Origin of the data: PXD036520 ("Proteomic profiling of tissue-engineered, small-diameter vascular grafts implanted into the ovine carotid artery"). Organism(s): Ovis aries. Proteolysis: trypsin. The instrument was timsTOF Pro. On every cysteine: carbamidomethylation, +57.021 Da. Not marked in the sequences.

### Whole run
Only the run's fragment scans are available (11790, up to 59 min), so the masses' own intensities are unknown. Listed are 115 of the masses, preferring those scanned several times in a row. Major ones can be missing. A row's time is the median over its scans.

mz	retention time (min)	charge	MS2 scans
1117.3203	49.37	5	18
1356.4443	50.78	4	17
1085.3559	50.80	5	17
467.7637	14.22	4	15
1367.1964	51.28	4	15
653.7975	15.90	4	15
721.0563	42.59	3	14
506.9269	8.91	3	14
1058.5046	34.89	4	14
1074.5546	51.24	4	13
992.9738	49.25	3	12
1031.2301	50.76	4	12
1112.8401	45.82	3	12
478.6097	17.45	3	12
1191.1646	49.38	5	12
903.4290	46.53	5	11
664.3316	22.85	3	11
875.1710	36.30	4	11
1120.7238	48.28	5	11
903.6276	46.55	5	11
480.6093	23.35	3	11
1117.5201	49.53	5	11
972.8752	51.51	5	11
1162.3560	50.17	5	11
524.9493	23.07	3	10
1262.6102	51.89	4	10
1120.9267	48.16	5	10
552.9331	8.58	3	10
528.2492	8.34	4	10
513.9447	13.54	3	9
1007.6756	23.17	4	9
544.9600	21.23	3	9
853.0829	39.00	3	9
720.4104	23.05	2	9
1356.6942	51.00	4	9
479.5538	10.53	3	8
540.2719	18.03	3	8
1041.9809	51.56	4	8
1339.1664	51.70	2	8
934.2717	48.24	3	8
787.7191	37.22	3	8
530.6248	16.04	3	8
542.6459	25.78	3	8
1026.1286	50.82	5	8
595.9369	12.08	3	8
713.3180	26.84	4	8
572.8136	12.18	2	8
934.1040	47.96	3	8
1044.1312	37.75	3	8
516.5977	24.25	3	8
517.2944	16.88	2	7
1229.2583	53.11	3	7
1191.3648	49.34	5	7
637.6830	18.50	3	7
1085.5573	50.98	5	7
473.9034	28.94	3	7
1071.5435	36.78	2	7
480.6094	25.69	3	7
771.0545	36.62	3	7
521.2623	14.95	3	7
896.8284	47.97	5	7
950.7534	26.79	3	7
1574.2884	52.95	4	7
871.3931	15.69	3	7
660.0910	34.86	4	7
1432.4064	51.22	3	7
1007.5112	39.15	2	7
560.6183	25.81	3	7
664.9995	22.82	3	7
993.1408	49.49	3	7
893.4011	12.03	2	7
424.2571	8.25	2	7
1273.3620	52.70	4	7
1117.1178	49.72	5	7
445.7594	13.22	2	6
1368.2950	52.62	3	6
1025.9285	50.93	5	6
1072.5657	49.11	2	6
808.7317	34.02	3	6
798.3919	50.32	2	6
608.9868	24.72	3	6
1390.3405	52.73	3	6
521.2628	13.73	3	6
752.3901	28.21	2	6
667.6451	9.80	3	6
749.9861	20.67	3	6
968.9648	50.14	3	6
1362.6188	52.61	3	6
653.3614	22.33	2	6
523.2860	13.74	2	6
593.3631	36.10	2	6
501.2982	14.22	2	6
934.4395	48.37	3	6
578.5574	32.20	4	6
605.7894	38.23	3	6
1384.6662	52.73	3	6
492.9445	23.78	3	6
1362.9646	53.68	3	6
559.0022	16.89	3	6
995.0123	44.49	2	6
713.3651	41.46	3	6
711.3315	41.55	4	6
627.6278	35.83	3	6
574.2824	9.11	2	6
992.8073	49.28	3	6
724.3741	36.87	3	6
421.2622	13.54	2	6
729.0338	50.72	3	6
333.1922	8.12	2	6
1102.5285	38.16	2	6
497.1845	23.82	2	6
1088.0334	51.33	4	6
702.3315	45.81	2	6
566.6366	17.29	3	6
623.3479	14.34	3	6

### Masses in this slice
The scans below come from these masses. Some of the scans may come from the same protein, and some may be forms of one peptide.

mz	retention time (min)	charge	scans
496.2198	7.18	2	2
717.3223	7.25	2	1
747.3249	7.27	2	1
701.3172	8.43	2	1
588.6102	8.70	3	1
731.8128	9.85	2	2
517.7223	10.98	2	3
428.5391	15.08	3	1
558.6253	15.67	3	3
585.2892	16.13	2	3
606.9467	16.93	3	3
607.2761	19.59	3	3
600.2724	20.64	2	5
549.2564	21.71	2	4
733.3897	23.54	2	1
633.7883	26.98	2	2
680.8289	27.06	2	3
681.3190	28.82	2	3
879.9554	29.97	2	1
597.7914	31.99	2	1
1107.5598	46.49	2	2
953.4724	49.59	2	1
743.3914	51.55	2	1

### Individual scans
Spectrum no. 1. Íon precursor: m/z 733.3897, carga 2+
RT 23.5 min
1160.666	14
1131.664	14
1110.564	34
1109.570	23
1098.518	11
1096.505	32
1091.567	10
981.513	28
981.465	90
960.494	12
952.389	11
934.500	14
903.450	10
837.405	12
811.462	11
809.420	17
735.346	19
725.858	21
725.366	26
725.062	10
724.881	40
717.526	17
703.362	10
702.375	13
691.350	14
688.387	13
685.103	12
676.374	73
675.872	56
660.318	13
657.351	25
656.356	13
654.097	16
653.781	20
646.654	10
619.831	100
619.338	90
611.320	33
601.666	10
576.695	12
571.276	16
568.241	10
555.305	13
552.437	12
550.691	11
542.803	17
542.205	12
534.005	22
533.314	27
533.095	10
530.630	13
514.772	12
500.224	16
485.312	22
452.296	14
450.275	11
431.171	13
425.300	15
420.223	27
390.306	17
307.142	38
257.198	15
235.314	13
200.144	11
Proposed sequence: DLKKGDFELLCK
Estimated probability: 0.99
Could also be: n/a
Identified fragments:
y2 307.142
y3 420.223
b4 485.312
b9-H2O++ 514.772
y4 533.314
y10++ 619.338
b6 657.351
y11++ 675.872
y11++ M+1 676.374
p-NH3++ 724.881
y6 809.420
y8 981.465
y9-H2O 1091.567
y9 1109.570

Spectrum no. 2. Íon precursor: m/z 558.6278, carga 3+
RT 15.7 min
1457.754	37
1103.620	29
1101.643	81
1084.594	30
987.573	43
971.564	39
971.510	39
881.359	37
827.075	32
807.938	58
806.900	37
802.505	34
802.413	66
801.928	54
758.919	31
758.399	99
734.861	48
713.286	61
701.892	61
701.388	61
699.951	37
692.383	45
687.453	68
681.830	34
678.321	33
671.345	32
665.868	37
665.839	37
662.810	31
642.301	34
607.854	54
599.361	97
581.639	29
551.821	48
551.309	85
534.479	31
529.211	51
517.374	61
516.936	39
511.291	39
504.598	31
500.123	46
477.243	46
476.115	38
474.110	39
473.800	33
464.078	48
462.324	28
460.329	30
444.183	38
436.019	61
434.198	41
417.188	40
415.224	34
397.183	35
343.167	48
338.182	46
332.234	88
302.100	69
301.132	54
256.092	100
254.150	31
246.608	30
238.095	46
Proposed sequence: ASDADLNWNNLKGKK
Estimated probability: 0.99
Could also be: n/a
Identified fragments:
b3-H2O 256.092
internal-DAD 302.100
y3 332.234
y4 460.329
y9++ 551.309
y10++ 607.854
b12-H2O++ 662.810
y6 687.453
y12-NH3++ 692.383
y13++ 758.399
y14++ 801.928
y8 987.573
y9-NH3 1084.594

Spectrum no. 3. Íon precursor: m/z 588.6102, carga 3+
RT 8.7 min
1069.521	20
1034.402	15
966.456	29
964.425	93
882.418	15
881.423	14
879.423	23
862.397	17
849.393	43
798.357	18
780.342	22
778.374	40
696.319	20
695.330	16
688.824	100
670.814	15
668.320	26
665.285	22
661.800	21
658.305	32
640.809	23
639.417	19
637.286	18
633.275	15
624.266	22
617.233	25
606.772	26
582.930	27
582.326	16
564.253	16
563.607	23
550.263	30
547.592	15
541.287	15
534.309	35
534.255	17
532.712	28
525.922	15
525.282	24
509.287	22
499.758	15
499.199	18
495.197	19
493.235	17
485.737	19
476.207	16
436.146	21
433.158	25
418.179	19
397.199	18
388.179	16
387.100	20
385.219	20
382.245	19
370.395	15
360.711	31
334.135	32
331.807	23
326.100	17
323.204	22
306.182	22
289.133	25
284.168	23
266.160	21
Proposed sequence: [Carbamyl]-ESKPPDTSTDECKVK
Estimated probability: 0.30
Could also be: ESK[Carbamyl]PPDTSTDECKVK, probability 0.05
The doubt is over which residue is modified.
Identified fragments for the leading candidate:
internal-KPP 323.204
b3 388.179
internal-STDE 433.158
y9++ 534.255
y4 534.309
p-NH3+++ 582.930
y12++ 688.824
y6 778.374
b7-H2O 780.342
b7 798.357
y7-NH3 862.397
y7 879.423
y8 966.456

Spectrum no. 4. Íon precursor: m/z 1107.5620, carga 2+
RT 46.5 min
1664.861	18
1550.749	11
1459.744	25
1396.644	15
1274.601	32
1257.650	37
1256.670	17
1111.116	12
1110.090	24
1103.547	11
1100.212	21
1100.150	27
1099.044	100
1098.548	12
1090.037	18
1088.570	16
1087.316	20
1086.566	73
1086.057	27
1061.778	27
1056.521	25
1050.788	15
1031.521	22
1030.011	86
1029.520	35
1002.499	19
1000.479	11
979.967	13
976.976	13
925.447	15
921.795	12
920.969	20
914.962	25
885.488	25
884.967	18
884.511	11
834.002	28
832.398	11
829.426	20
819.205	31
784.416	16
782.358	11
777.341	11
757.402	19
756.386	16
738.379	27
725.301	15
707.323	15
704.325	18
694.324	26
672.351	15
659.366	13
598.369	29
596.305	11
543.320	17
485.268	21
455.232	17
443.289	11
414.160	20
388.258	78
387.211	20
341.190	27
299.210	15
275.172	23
Proposed sequence: [Carbamyl]-IVKGEADAMSLDGGYLYIAGK
Estimated probability: 0.25
Could also be: IVKGEADAMSLDGGYLYIAGK[Carbamyl], probability 0.05
The doubt is over which residue is modified.
Identified fragments for the leading candidate:
y3 275.172
y4 388.258
b14++ 694.324
b7-H2O 738.379
b7 756.386
b16++ 832.398
y19++ 979.967
y20++ 1029.520
y10 1056.521
p-H2O++ 1098.548
p-NH3++ 1099.044
y12 1256.670

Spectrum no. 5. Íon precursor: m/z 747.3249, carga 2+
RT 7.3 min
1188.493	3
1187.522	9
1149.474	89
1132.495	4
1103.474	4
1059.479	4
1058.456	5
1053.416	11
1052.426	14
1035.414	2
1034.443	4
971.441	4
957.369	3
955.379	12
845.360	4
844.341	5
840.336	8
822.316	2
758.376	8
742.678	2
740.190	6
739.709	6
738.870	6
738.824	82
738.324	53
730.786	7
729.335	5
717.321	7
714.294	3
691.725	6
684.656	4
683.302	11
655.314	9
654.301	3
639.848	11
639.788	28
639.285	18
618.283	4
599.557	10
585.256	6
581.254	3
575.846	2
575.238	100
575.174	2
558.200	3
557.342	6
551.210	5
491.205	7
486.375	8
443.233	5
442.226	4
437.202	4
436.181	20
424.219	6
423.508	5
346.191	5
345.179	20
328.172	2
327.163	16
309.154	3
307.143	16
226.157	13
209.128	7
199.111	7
Proposed sequence: ESKPPDTSTDECK
Estimated probability: 0.99
Could also be: n/a
Identified fragments:
y2 307.143
b3-H2O 327.163
b3 345.179
b4-H2O 424.219
y3 436.181
b4 442.226
y4 551.210
y10++ 575.238
b11-H2O++ 585.256
y11++ 639.285
y11++ M+1 639.788
b6 654.301
p-H2O++ 738.324
p-NH3++ 738.824
y7-H2O 822.316
y7 840.336
y8 955.379
y9 1052.426
b10 1058.456
y10 1149.474
b11 1187.522

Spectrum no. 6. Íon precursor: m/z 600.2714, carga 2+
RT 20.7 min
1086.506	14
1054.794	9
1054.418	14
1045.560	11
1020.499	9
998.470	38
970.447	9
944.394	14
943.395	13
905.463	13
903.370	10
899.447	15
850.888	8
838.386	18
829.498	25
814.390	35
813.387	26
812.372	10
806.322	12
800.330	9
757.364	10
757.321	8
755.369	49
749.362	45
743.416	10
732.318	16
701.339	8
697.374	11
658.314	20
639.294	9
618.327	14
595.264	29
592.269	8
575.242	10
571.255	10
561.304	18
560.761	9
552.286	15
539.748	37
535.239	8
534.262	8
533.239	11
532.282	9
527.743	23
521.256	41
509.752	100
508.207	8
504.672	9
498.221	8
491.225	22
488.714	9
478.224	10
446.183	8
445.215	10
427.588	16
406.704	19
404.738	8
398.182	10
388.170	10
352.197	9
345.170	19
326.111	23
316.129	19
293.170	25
Proposed sequence: NSWGPHWGMK
Estimated probability: 0.99
Could also be: n/a
Identified fragments:
y7-NH3++ 398.182
y8-NH3++ 491.225
y4 521.256
y5 658.314
y6 755.369
y8 998.470

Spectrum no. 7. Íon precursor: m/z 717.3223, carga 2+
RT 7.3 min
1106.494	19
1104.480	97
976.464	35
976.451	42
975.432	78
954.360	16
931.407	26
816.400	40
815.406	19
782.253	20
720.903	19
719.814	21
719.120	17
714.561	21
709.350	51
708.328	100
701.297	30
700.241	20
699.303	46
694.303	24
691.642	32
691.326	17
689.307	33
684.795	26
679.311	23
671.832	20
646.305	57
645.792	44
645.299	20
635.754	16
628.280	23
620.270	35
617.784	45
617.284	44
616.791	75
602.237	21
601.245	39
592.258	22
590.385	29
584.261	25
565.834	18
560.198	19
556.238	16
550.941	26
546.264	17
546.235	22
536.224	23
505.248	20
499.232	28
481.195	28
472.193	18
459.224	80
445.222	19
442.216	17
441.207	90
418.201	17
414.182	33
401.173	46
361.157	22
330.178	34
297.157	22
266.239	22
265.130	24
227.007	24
Proposed sequence: GSGKECVPNSNER
Estimated probability: 0.99
Could also be: n/a
Identified fragments:
b4 330.178
y3-NH3 401.173
y3 418.201
b5-H2O 441.207
b5 459.224
b6-H2O 601.245
y10++ 616.791
y11++ 645.299
y6-NH3 699.303
b7-NH3 701.297
p-H2O++ 708.328
y7 815.406
y8 975.432
y9 1104.480

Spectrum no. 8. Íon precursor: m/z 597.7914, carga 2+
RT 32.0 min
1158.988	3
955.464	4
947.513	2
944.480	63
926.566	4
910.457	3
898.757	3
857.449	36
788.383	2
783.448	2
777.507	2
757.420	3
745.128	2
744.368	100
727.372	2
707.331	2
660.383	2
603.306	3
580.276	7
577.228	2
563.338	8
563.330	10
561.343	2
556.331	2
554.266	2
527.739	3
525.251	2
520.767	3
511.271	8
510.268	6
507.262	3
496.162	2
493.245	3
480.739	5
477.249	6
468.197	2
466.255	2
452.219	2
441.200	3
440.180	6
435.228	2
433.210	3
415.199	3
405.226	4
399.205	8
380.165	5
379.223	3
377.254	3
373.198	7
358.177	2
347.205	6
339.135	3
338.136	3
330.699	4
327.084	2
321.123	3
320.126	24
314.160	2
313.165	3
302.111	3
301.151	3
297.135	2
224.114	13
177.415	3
Proposed sequence: SYSIFSYATR
Estimated probability: 0.99
Could also be: n/a
Identified fragments:
b3-H2O 320.126
b3 338.136
y3 347.205
b4-H2O 433.210
y4-NH3 493.245
y4 510.268
b5-H2O 580.276
y6 744.368
y7 857.449
y8 944.480

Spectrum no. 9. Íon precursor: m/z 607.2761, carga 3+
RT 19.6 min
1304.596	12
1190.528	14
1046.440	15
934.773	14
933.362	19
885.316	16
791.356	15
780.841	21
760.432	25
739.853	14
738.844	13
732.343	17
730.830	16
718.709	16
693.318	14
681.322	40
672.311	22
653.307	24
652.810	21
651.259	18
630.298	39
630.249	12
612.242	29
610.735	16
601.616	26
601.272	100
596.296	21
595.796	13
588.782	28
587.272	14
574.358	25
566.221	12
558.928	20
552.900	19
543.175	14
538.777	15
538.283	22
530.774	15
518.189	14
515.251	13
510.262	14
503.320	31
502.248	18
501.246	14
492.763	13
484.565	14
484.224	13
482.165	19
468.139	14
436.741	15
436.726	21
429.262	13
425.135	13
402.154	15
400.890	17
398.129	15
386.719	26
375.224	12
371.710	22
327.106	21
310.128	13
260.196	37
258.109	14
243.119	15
Proposed sequence: QNTDGNN[Deamidated]GEEWAKDLK
Estimated probability: 0.90
Could also be: n/a
Identified fragments:
y2 260.196
y6-H2O++ 371.710
y3 375.224
y7-NH3++ 436.726
y8-NH3++ 501.246
y4 503.320
y9++ 538.283
y5 574.358
y10-NH3++ 587.272
y10++ 595.796
p-H2O+++ 601.272
b6-H2O 612.242
b6 630.249
y11++ 652.810
y11++ M+1 653.307
y12-H2O++ 672.311
y12++ 681.322
y13++ 738.844
y6 760.432
y14-NH3++ 780.841
y11 1304.596

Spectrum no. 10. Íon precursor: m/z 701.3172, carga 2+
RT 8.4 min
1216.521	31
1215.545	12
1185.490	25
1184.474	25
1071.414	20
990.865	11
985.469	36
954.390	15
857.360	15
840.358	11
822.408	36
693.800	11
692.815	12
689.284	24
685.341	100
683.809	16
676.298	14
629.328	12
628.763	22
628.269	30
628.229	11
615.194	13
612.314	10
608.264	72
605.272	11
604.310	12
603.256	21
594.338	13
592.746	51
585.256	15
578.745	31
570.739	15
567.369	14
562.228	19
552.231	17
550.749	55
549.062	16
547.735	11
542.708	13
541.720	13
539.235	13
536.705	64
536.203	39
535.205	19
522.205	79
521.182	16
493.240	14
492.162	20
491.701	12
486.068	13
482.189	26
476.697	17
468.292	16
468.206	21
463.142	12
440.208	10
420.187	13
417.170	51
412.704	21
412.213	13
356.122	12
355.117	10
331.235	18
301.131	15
Proposed sequence: SVDDYHGCHLAK
Estimated probability: 0.99
Could also be: n/a
Identified fragments:
y3 331.235
internal-HGC 355.117
internal-GCHL 468.206
y4 468.292
y8++ 493.240
b9++ 536.203
y9++ 550.749
b10++ 592.746
y10++ 608.264
b11++ 628.269
y6 685.341
y7 822.408
y8 985.469
b9 1071.414
b10 1184.474
y10 1215.545

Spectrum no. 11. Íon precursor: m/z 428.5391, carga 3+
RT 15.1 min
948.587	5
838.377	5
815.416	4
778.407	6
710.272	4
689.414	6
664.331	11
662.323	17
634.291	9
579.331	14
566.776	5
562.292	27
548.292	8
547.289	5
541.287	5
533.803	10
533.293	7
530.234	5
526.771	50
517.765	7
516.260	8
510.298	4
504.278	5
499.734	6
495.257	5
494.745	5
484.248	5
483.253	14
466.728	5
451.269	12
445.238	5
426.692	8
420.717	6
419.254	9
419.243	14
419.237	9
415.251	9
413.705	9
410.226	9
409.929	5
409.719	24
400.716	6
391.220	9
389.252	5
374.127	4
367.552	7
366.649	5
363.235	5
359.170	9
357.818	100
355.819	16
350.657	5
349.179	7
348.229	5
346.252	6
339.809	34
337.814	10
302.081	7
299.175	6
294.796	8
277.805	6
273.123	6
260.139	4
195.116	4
Proposed sequence: CASFRENMLR
Estimated probability: 0.99
Could also be: n/a
Identified fragments:
y6-H2O++ 400.716
y6++ 409.719
y3 419.243
y7++ 483.253
y4-NH3 516.260
y8-H2O++ 517.765
y8++ 526.771
y4 533.293
y9++ 562.292
y5 662.323

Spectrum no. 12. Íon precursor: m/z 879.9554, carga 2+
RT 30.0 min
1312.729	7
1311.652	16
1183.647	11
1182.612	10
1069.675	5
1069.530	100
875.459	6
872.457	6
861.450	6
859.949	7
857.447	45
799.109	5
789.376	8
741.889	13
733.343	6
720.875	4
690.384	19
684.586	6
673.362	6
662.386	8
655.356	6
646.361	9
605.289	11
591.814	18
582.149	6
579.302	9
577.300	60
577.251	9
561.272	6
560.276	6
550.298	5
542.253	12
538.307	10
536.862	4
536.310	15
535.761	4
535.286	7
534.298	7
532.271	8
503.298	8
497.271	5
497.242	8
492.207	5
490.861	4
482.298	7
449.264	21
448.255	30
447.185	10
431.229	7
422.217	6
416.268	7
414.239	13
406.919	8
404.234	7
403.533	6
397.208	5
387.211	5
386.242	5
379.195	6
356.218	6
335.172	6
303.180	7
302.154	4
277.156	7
Proposed sequence: LYK[Carbamyl]ELPDPQESIQR
Estimated probability: 0.80
Could also be: [Carbamyl]-LYKELPDPQESIQR, probability 0.10
The doubt is over which residue is modified.
Identified fragments for the leading candidate:
b2 277.156
y2 303.180
internal-YK[Carbamyl] 335.172
internal-K[Carbamyl]EL 414.239
y3 416.268
b3-NH3 431.229
b3 448.255
y4 503.298
b4-NH3 560.276
b4 577.300
y10++ 591.814
a5 662.386
b5-NH3 673.362
b5 690.384
y12++ 741.889
y7 857.447
y9 1069.530
y10 1182.612
y11 1311.652

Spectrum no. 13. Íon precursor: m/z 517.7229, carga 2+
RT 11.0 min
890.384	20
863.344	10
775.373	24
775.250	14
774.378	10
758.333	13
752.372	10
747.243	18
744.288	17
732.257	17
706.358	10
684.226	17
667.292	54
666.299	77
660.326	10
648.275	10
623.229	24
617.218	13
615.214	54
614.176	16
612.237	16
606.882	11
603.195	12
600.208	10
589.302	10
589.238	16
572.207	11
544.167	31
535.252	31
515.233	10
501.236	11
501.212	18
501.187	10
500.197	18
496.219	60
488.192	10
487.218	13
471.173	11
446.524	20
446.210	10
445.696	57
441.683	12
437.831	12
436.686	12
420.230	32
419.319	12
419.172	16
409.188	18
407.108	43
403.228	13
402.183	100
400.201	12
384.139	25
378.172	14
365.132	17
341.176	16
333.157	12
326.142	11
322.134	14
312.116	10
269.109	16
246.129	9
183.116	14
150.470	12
Proposed sequence: [Carbamyl]-TSHMDCIK
Estimated probability: 0.85
Could also be: n/a
Identified fragments:
y6++ 402.183
internal-MDC 407.108
y3 420.230
y7-H2O++ 436.686
y7++ 445.696
b4 500.197
y4 535.252
internal-HMDC 544.167
b5 615.214
y5-H2O 648.275
y5 666.299
b6 775.250
y7 890.384

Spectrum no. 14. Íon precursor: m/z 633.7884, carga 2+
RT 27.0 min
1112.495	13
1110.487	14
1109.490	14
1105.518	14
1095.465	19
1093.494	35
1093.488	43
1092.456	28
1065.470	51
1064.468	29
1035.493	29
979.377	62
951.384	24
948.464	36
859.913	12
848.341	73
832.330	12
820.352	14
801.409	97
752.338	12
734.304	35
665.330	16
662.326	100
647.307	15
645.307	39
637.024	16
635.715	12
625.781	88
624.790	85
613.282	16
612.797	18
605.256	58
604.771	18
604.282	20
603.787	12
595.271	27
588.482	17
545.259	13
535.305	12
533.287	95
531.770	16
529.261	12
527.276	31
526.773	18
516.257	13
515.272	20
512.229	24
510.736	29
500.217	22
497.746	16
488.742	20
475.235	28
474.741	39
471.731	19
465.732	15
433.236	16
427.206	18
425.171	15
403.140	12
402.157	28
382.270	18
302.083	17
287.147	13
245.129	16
Proposed sequence: no peptide assigned

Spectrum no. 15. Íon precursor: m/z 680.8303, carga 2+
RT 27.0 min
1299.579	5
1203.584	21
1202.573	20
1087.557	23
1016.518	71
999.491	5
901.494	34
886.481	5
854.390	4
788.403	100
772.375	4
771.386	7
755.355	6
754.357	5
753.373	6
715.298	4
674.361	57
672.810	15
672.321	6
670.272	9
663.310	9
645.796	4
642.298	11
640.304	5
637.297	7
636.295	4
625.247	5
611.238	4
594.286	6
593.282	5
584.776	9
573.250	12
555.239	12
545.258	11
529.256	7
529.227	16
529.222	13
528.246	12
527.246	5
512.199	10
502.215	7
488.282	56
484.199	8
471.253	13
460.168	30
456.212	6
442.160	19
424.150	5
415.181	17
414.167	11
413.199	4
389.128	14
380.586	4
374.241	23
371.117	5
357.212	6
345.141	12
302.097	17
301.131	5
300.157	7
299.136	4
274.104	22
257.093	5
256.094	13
Proposed sequence: ASDADLNWNNLK
Estimated probability: 0.99
Could also be: n/a
Identified fragments:
b3-H2O 256.094
b3 274.104
internal-ADL 300.157
internal-NW 301.131
internal-DAD 302.097
b4 345.141
y3-NH3 357.212
y3 374.241
internal-SDAD 389.128
internal-DADL 415.181
b5-H2O 442.160
b5 460.168
y4-NH3 471.253
y4 488.282
a6 545.258
b6-H2O 555.239
b6 573.250
y10-NH3++ 593.282
y11-H2O++ 636.295
b7-NH3 670.272
p-NH3++ 672.321
y5 674.361
y6-NH3 771.386
y6 788.403
y7 901.494
y8-NH3 999.491
y8 1016.518
y9 1087.557
y10 1202.573
y10 M+1 1203.584

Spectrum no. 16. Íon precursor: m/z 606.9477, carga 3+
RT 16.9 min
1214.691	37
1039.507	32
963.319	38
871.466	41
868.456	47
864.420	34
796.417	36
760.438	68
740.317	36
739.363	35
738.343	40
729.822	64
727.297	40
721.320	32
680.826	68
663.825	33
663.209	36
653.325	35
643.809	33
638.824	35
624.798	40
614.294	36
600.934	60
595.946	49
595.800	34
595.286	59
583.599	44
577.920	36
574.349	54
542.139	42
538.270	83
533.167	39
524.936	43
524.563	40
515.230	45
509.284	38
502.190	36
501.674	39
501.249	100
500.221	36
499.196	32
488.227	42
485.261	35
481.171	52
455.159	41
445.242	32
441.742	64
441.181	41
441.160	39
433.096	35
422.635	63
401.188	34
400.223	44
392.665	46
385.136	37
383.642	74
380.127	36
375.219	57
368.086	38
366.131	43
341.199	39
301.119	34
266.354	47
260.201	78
Compared with scan 9, the neutral mass is about 0.99 Da lighter. Recurring here: that scan's y2, y3, y5, y6 and y9++. Shifted by that mass, divided by the ion's charge: scan 9's y12++ to 680.826, y13++ to 738.343.
Proposed sequence: QNTDGNNGEEWAKDLK
Estimated probability: 0.99
Could also be: n/a
Identified fragments:
y2 260.201
y3 375.219
b4-H2O 441.181
y7++ 445.242
y8-NH3++ 501.249
internal-GEEW 502.190
y9++ 538.270
y5 574.349
y10++ 595.286
p-H2O+++ 600.934
y11-NH3++ 643.809
y12++ 680.826
y13-NH3++ 729.822
y13++ 738.343
y6 760.438
y7-H2O 871.466

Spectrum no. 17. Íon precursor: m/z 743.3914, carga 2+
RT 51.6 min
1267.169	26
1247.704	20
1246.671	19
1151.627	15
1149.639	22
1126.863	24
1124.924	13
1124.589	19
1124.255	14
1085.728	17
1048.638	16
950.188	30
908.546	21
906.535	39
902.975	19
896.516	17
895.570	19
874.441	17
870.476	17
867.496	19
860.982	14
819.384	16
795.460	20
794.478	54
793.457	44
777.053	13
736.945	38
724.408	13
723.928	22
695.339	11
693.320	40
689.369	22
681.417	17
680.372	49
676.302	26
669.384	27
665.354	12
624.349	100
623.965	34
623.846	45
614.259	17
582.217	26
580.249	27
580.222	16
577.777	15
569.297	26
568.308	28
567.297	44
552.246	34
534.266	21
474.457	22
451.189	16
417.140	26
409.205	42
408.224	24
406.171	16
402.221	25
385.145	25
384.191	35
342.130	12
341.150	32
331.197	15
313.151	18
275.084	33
Proposed sequence: [Gln->pyro-Glu]-QQPNEILIFWSK
Estimated probability: 0.99
Could also be: n/a
Identified fragments:
y3-H2O 402.221
b4 451.189
internal-IFWS 534.266
y4 567.297
y10++ 623.846
b6-NH3 676.302
y5 680.372
b6 693.320
y6 793.457
y7 906.535
y9 1149.639
y10 1246.671

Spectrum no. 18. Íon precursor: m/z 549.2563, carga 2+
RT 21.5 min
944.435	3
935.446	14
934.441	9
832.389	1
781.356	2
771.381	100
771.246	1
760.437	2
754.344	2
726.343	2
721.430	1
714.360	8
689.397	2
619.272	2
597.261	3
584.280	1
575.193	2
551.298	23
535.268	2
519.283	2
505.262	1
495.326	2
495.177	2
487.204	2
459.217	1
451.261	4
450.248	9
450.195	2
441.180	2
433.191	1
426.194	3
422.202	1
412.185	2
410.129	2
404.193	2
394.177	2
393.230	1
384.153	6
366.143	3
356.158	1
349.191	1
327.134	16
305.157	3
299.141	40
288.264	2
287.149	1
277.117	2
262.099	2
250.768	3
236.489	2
Proposed sequence: YYGYTGAFR
Estimated probability: 0.99
Could also be: n/a
Identified fragments:
a2 299.141
y2-NH3 305.157
b2 327.134
a3 356.158
b3-H2O 366.143
b3 384.153
y3 393.230
y4 450.248
y8-NH3++ 459.217
y5 551.298
y6 714.360
y7-NH3 754.344
y7 771.381
y8 934.441

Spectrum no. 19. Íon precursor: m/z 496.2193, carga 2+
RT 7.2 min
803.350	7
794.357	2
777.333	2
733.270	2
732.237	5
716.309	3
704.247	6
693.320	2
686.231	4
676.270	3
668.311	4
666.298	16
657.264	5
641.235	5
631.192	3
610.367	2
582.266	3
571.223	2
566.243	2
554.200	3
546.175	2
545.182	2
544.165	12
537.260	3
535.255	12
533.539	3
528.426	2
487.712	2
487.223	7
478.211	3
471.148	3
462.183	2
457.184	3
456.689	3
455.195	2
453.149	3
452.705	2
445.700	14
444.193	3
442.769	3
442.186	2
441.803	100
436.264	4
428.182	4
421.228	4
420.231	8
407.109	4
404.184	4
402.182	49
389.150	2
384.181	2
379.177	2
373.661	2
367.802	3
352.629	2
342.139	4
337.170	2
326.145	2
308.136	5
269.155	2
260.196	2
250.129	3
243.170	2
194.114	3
Compared with scan 13, this peptide measures about 43.01 Da lighter. Recurring here: that scan's y3, y4, y5, y6++ and y7++. Moved by the same mass: scan 13's b4 to 457.184, b6 to 732.237.
Proposed sequence: TSHMDCIK
Estimated probability: 0.99
Could also be: n/a
Identified fragments:
y2-NH3 243.170
y2 260.196
b3-H2O 308.136
b3 326.145
internal-DCI 389.150
y6++ 402.182
y3 420.231
y7++ 445.700
b4 457.184
p-H2O++ 487.223
p-NH3++ 487.712
y4 535.255
internal-HMDC 544.165
b5-H2O 554.200
y5 666.298
a6 704.247
b6 732.237
y6 803.350

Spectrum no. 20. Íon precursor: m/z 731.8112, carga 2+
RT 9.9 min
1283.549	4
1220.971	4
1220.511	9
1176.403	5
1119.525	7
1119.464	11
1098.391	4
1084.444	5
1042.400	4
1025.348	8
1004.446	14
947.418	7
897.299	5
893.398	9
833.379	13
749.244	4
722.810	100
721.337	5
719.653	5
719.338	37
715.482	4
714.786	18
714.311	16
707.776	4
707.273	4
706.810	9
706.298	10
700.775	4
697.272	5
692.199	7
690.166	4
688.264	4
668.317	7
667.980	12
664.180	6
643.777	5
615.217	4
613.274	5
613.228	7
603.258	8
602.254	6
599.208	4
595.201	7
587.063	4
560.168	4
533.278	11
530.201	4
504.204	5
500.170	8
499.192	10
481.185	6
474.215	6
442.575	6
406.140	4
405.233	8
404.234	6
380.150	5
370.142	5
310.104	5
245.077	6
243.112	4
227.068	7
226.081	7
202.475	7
Proposed sequence: QNTDGNNGEEWAK
Estimated probability: 0.99
Could also be: n/a
Identified fragments:
b2-NH3 226.081
b2 243.112
y3 404.234
y8++ 474.215
y4 533.278
y11-NH3++ 602.254
b6-NH3 613.228
y6 719.338
p-H2O++ 722.810
y7 833.379
y8 947.418
y9 1004.446
y10 1119.464
y11 1220.511

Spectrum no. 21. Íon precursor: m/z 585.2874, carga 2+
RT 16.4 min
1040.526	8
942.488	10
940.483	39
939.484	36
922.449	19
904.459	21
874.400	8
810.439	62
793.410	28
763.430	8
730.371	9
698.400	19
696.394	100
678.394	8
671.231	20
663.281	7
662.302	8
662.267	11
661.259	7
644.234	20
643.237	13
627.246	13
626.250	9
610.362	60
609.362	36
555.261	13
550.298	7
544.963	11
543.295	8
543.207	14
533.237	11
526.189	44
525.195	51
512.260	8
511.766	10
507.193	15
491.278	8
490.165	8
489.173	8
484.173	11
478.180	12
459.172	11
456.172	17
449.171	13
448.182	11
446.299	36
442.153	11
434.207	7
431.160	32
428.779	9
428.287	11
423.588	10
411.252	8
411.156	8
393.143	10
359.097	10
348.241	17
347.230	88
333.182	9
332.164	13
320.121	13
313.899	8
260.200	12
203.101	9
Proposed sequence: ETENSYVSLK
Estimated probability: 0.99
Could also be: n/a
Identified fragments:
a2 203.101
y2 260.200
y3 347.230
y4-H2O 428.287
y4 446.299
b4-H2O 456.172
y9-H2O++ 511.766
y9-NH3++ 512.260
b5-H2O 543.207
y5 609.362
y6 696.394
y7-NH3 793.410
y7 810.439
y8-NH3 922.449
y8 939.484
y8 M+1 940.483
y9 1040.526

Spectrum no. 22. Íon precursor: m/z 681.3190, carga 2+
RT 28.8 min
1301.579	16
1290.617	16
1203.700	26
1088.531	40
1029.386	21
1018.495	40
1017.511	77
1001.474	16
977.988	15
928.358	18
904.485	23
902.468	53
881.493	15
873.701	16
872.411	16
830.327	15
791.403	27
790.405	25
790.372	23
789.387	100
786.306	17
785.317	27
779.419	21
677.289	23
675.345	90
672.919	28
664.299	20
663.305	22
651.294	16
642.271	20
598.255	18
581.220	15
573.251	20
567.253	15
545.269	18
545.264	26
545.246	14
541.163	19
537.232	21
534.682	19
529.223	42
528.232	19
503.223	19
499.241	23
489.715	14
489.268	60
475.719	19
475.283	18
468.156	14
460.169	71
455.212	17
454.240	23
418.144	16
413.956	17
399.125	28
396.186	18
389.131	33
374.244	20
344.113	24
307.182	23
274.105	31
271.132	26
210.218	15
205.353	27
Compared with scan 15, the neutral mass is about 0.98 Da heavier. The peaks in common include that scan's b3, b5, b6 and y3. Moved by the same mass: scan 15's y4 to 489.268, y5 to 675.345, y6 to 789.387, y7 to 902.468, y8 to 1017.511.
Proposed sequence: ASDADLNWN[Deamidated]NLK
Estimated probability: 0.90
Could also be: ASDADLNWNN[Deamidated]LK, probability 0.10
The doubt is over which residue is modified.
Identified fragments for the leading candidate:
b3 274.105
y3 374.244
internal-SDAD 389.131
b5 460.169
y4 489.268
b6 573.251
y5 675.345
y6 789.387
y7 902.468
y8 1017.511
y9 1088.531
y11 1290.617

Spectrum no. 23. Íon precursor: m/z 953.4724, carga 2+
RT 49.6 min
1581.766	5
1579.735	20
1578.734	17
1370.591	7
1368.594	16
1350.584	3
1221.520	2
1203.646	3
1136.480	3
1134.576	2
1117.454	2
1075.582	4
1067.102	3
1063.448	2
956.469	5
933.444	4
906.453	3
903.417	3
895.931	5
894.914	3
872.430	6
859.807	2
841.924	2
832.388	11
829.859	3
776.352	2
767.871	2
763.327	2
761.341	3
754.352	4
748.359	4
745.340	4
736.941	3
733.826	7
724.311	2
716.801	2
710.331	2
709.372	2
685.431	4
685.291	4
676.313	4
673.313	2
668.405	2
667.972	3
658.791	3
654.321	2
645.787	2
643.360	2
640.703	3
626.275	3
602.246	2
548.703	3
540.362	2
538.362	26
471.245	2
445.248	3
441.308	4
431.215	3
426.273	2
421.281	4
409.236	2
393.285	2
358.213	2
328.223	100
Proposed sequence: GKNMCGLAACASFPIPLV
Estimated probability: 0.99
Could also be: n/a
Identified fragments:
y3 328.223
internal-FPI 358.213
internal-PIPL 421.281
b4 431.215
y4 441.308
internal-SFPI 445.248
y5 538.362
y6 685.431
b14-H2O++ 724.311
b7 761.341
b8 832.388
b9 903.417
b10 1063.448
b11-NH3 1117.454
b12 1221.520
b13-H2O 1350.584
b13 1368.594
b15 1578.734
b15 M+1 1579.735

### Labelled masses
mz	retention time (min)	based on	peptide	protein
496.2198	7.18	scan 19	TSHMDCIK	Signal recognition particle receptor subunit beta (A0A836AQP3)
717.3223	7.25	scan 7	GSGKECVPNSNER	Signal recognition particle receptor subunit beta (A0A836AQP3)
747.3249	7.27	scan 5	ESKPPDTSTDECK	Signal recognition particle receptor subunit beta (A0A836AQP3)
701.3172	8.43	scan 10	SVDDYHGCHLAK	Signal recognition particle receptor subunit beta (A0A836AQP3)
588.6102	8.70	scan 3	[Carbamyl]-ESKPPDTSTDECKVK (only a guess)	Signal recognition particle receptor subunit beta (A0A836AQP3), if the peptide is right
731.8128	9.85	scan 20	QNTDGNNGEEWAK	Signal recognition particle receptor subunit beta (A0A836AQP3)
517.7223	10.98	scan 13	[Carbamyl]-TSHMDCIK	Signal recognition particle receptor subunit beta (A0A836AQP3)
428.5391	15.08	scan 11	CASFRENMLR	Signal recognition particle receptor subunit beta (A0A836AQP3)
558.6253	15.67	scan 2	ASDADLNWNNLKGKK	Signal recognition particle receptor subunit beta (A0A836AQP3)
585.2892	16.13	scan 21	ETENSYVSLK	CRP
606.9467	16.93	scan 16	QNTDGNNGEEWAKDLK	Signal recognition particle receptor subunit beta (A0A836AQP3)
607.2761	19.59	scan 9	QNTDGNN[Deamidated]GEEWAKDLK	Signal recognition particle receptor subunit beta (A0A836AQP3)
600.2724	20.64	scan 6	NSWGPHWGMK	Pro-cathepsin H (A0A836CT60)
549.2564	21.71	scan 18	YYGYTGAFR	Signal recognition particle receptor subunit beta (A0A836AQP3)
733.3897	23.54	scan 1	DLKKGDFELLCK	Signal recognition particle receptor subunit beta (A0A836AQP3)
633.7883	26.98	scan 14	not assigned	-
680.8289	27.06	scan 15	ASDADLNWNNLK	Signal recognition particle receptor subunit beta (A0A836AQP3)
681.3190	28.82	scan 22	ASDADLNWN[Deamidated]NLK (site uncertain)	Signal recognition particle receptor subunit beta (A0A836AQP3)
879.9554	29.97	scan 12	LYK[Carbamyl]ELPDPQESIQR (site uncertain)	Signal recognition particle receptor subunit beta (A0A836AQP3)
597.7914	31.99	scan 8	SYSIFSYATR	CRP
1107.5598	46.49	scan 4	[Carbamyl]-IVKGEADAMSLDGGYLYIAGK (only a guess)	Signal recognition particle receptor subunit beta (A0A836AQP3), if the peptide is right
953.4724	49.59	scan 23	GKNMCGLAACASFPIPLV	Pro-cathepsin H (A0A836CT60)
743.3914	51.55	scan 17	[Gln->pyro-Glu]-QQPNEILIFWSK	CRP

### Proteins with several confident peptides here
- Scans 1, 2, 5, 7, 9, 10, 11, 12, 13, 15, 16, 18, 19, 20 and 22: 12 peptides of Signal recognition particle receptor subunit beta (JEQ12_001804, A0A836AQP3). These scans cover residues 716-725, 739-746, 831-844, 935-946, 1029-1041, 1135-1149, 1205-1226 and 1244-1268 of its 1662 residues. Scans 3 and 4 may belong here too.
- Scans 6 and 23: 2 peptides of Pro-cathepsin H (JEQ12_007777, A0A836CT60). These scans cover residues 270-279 and 287-304 of its 304 residues.
- Scans 8, 17 and 21: 3 peptides of C-reactive protein (CRP, A0AC11DII0). These scans cover residues 33-42 and 67-88 of its 224 residues.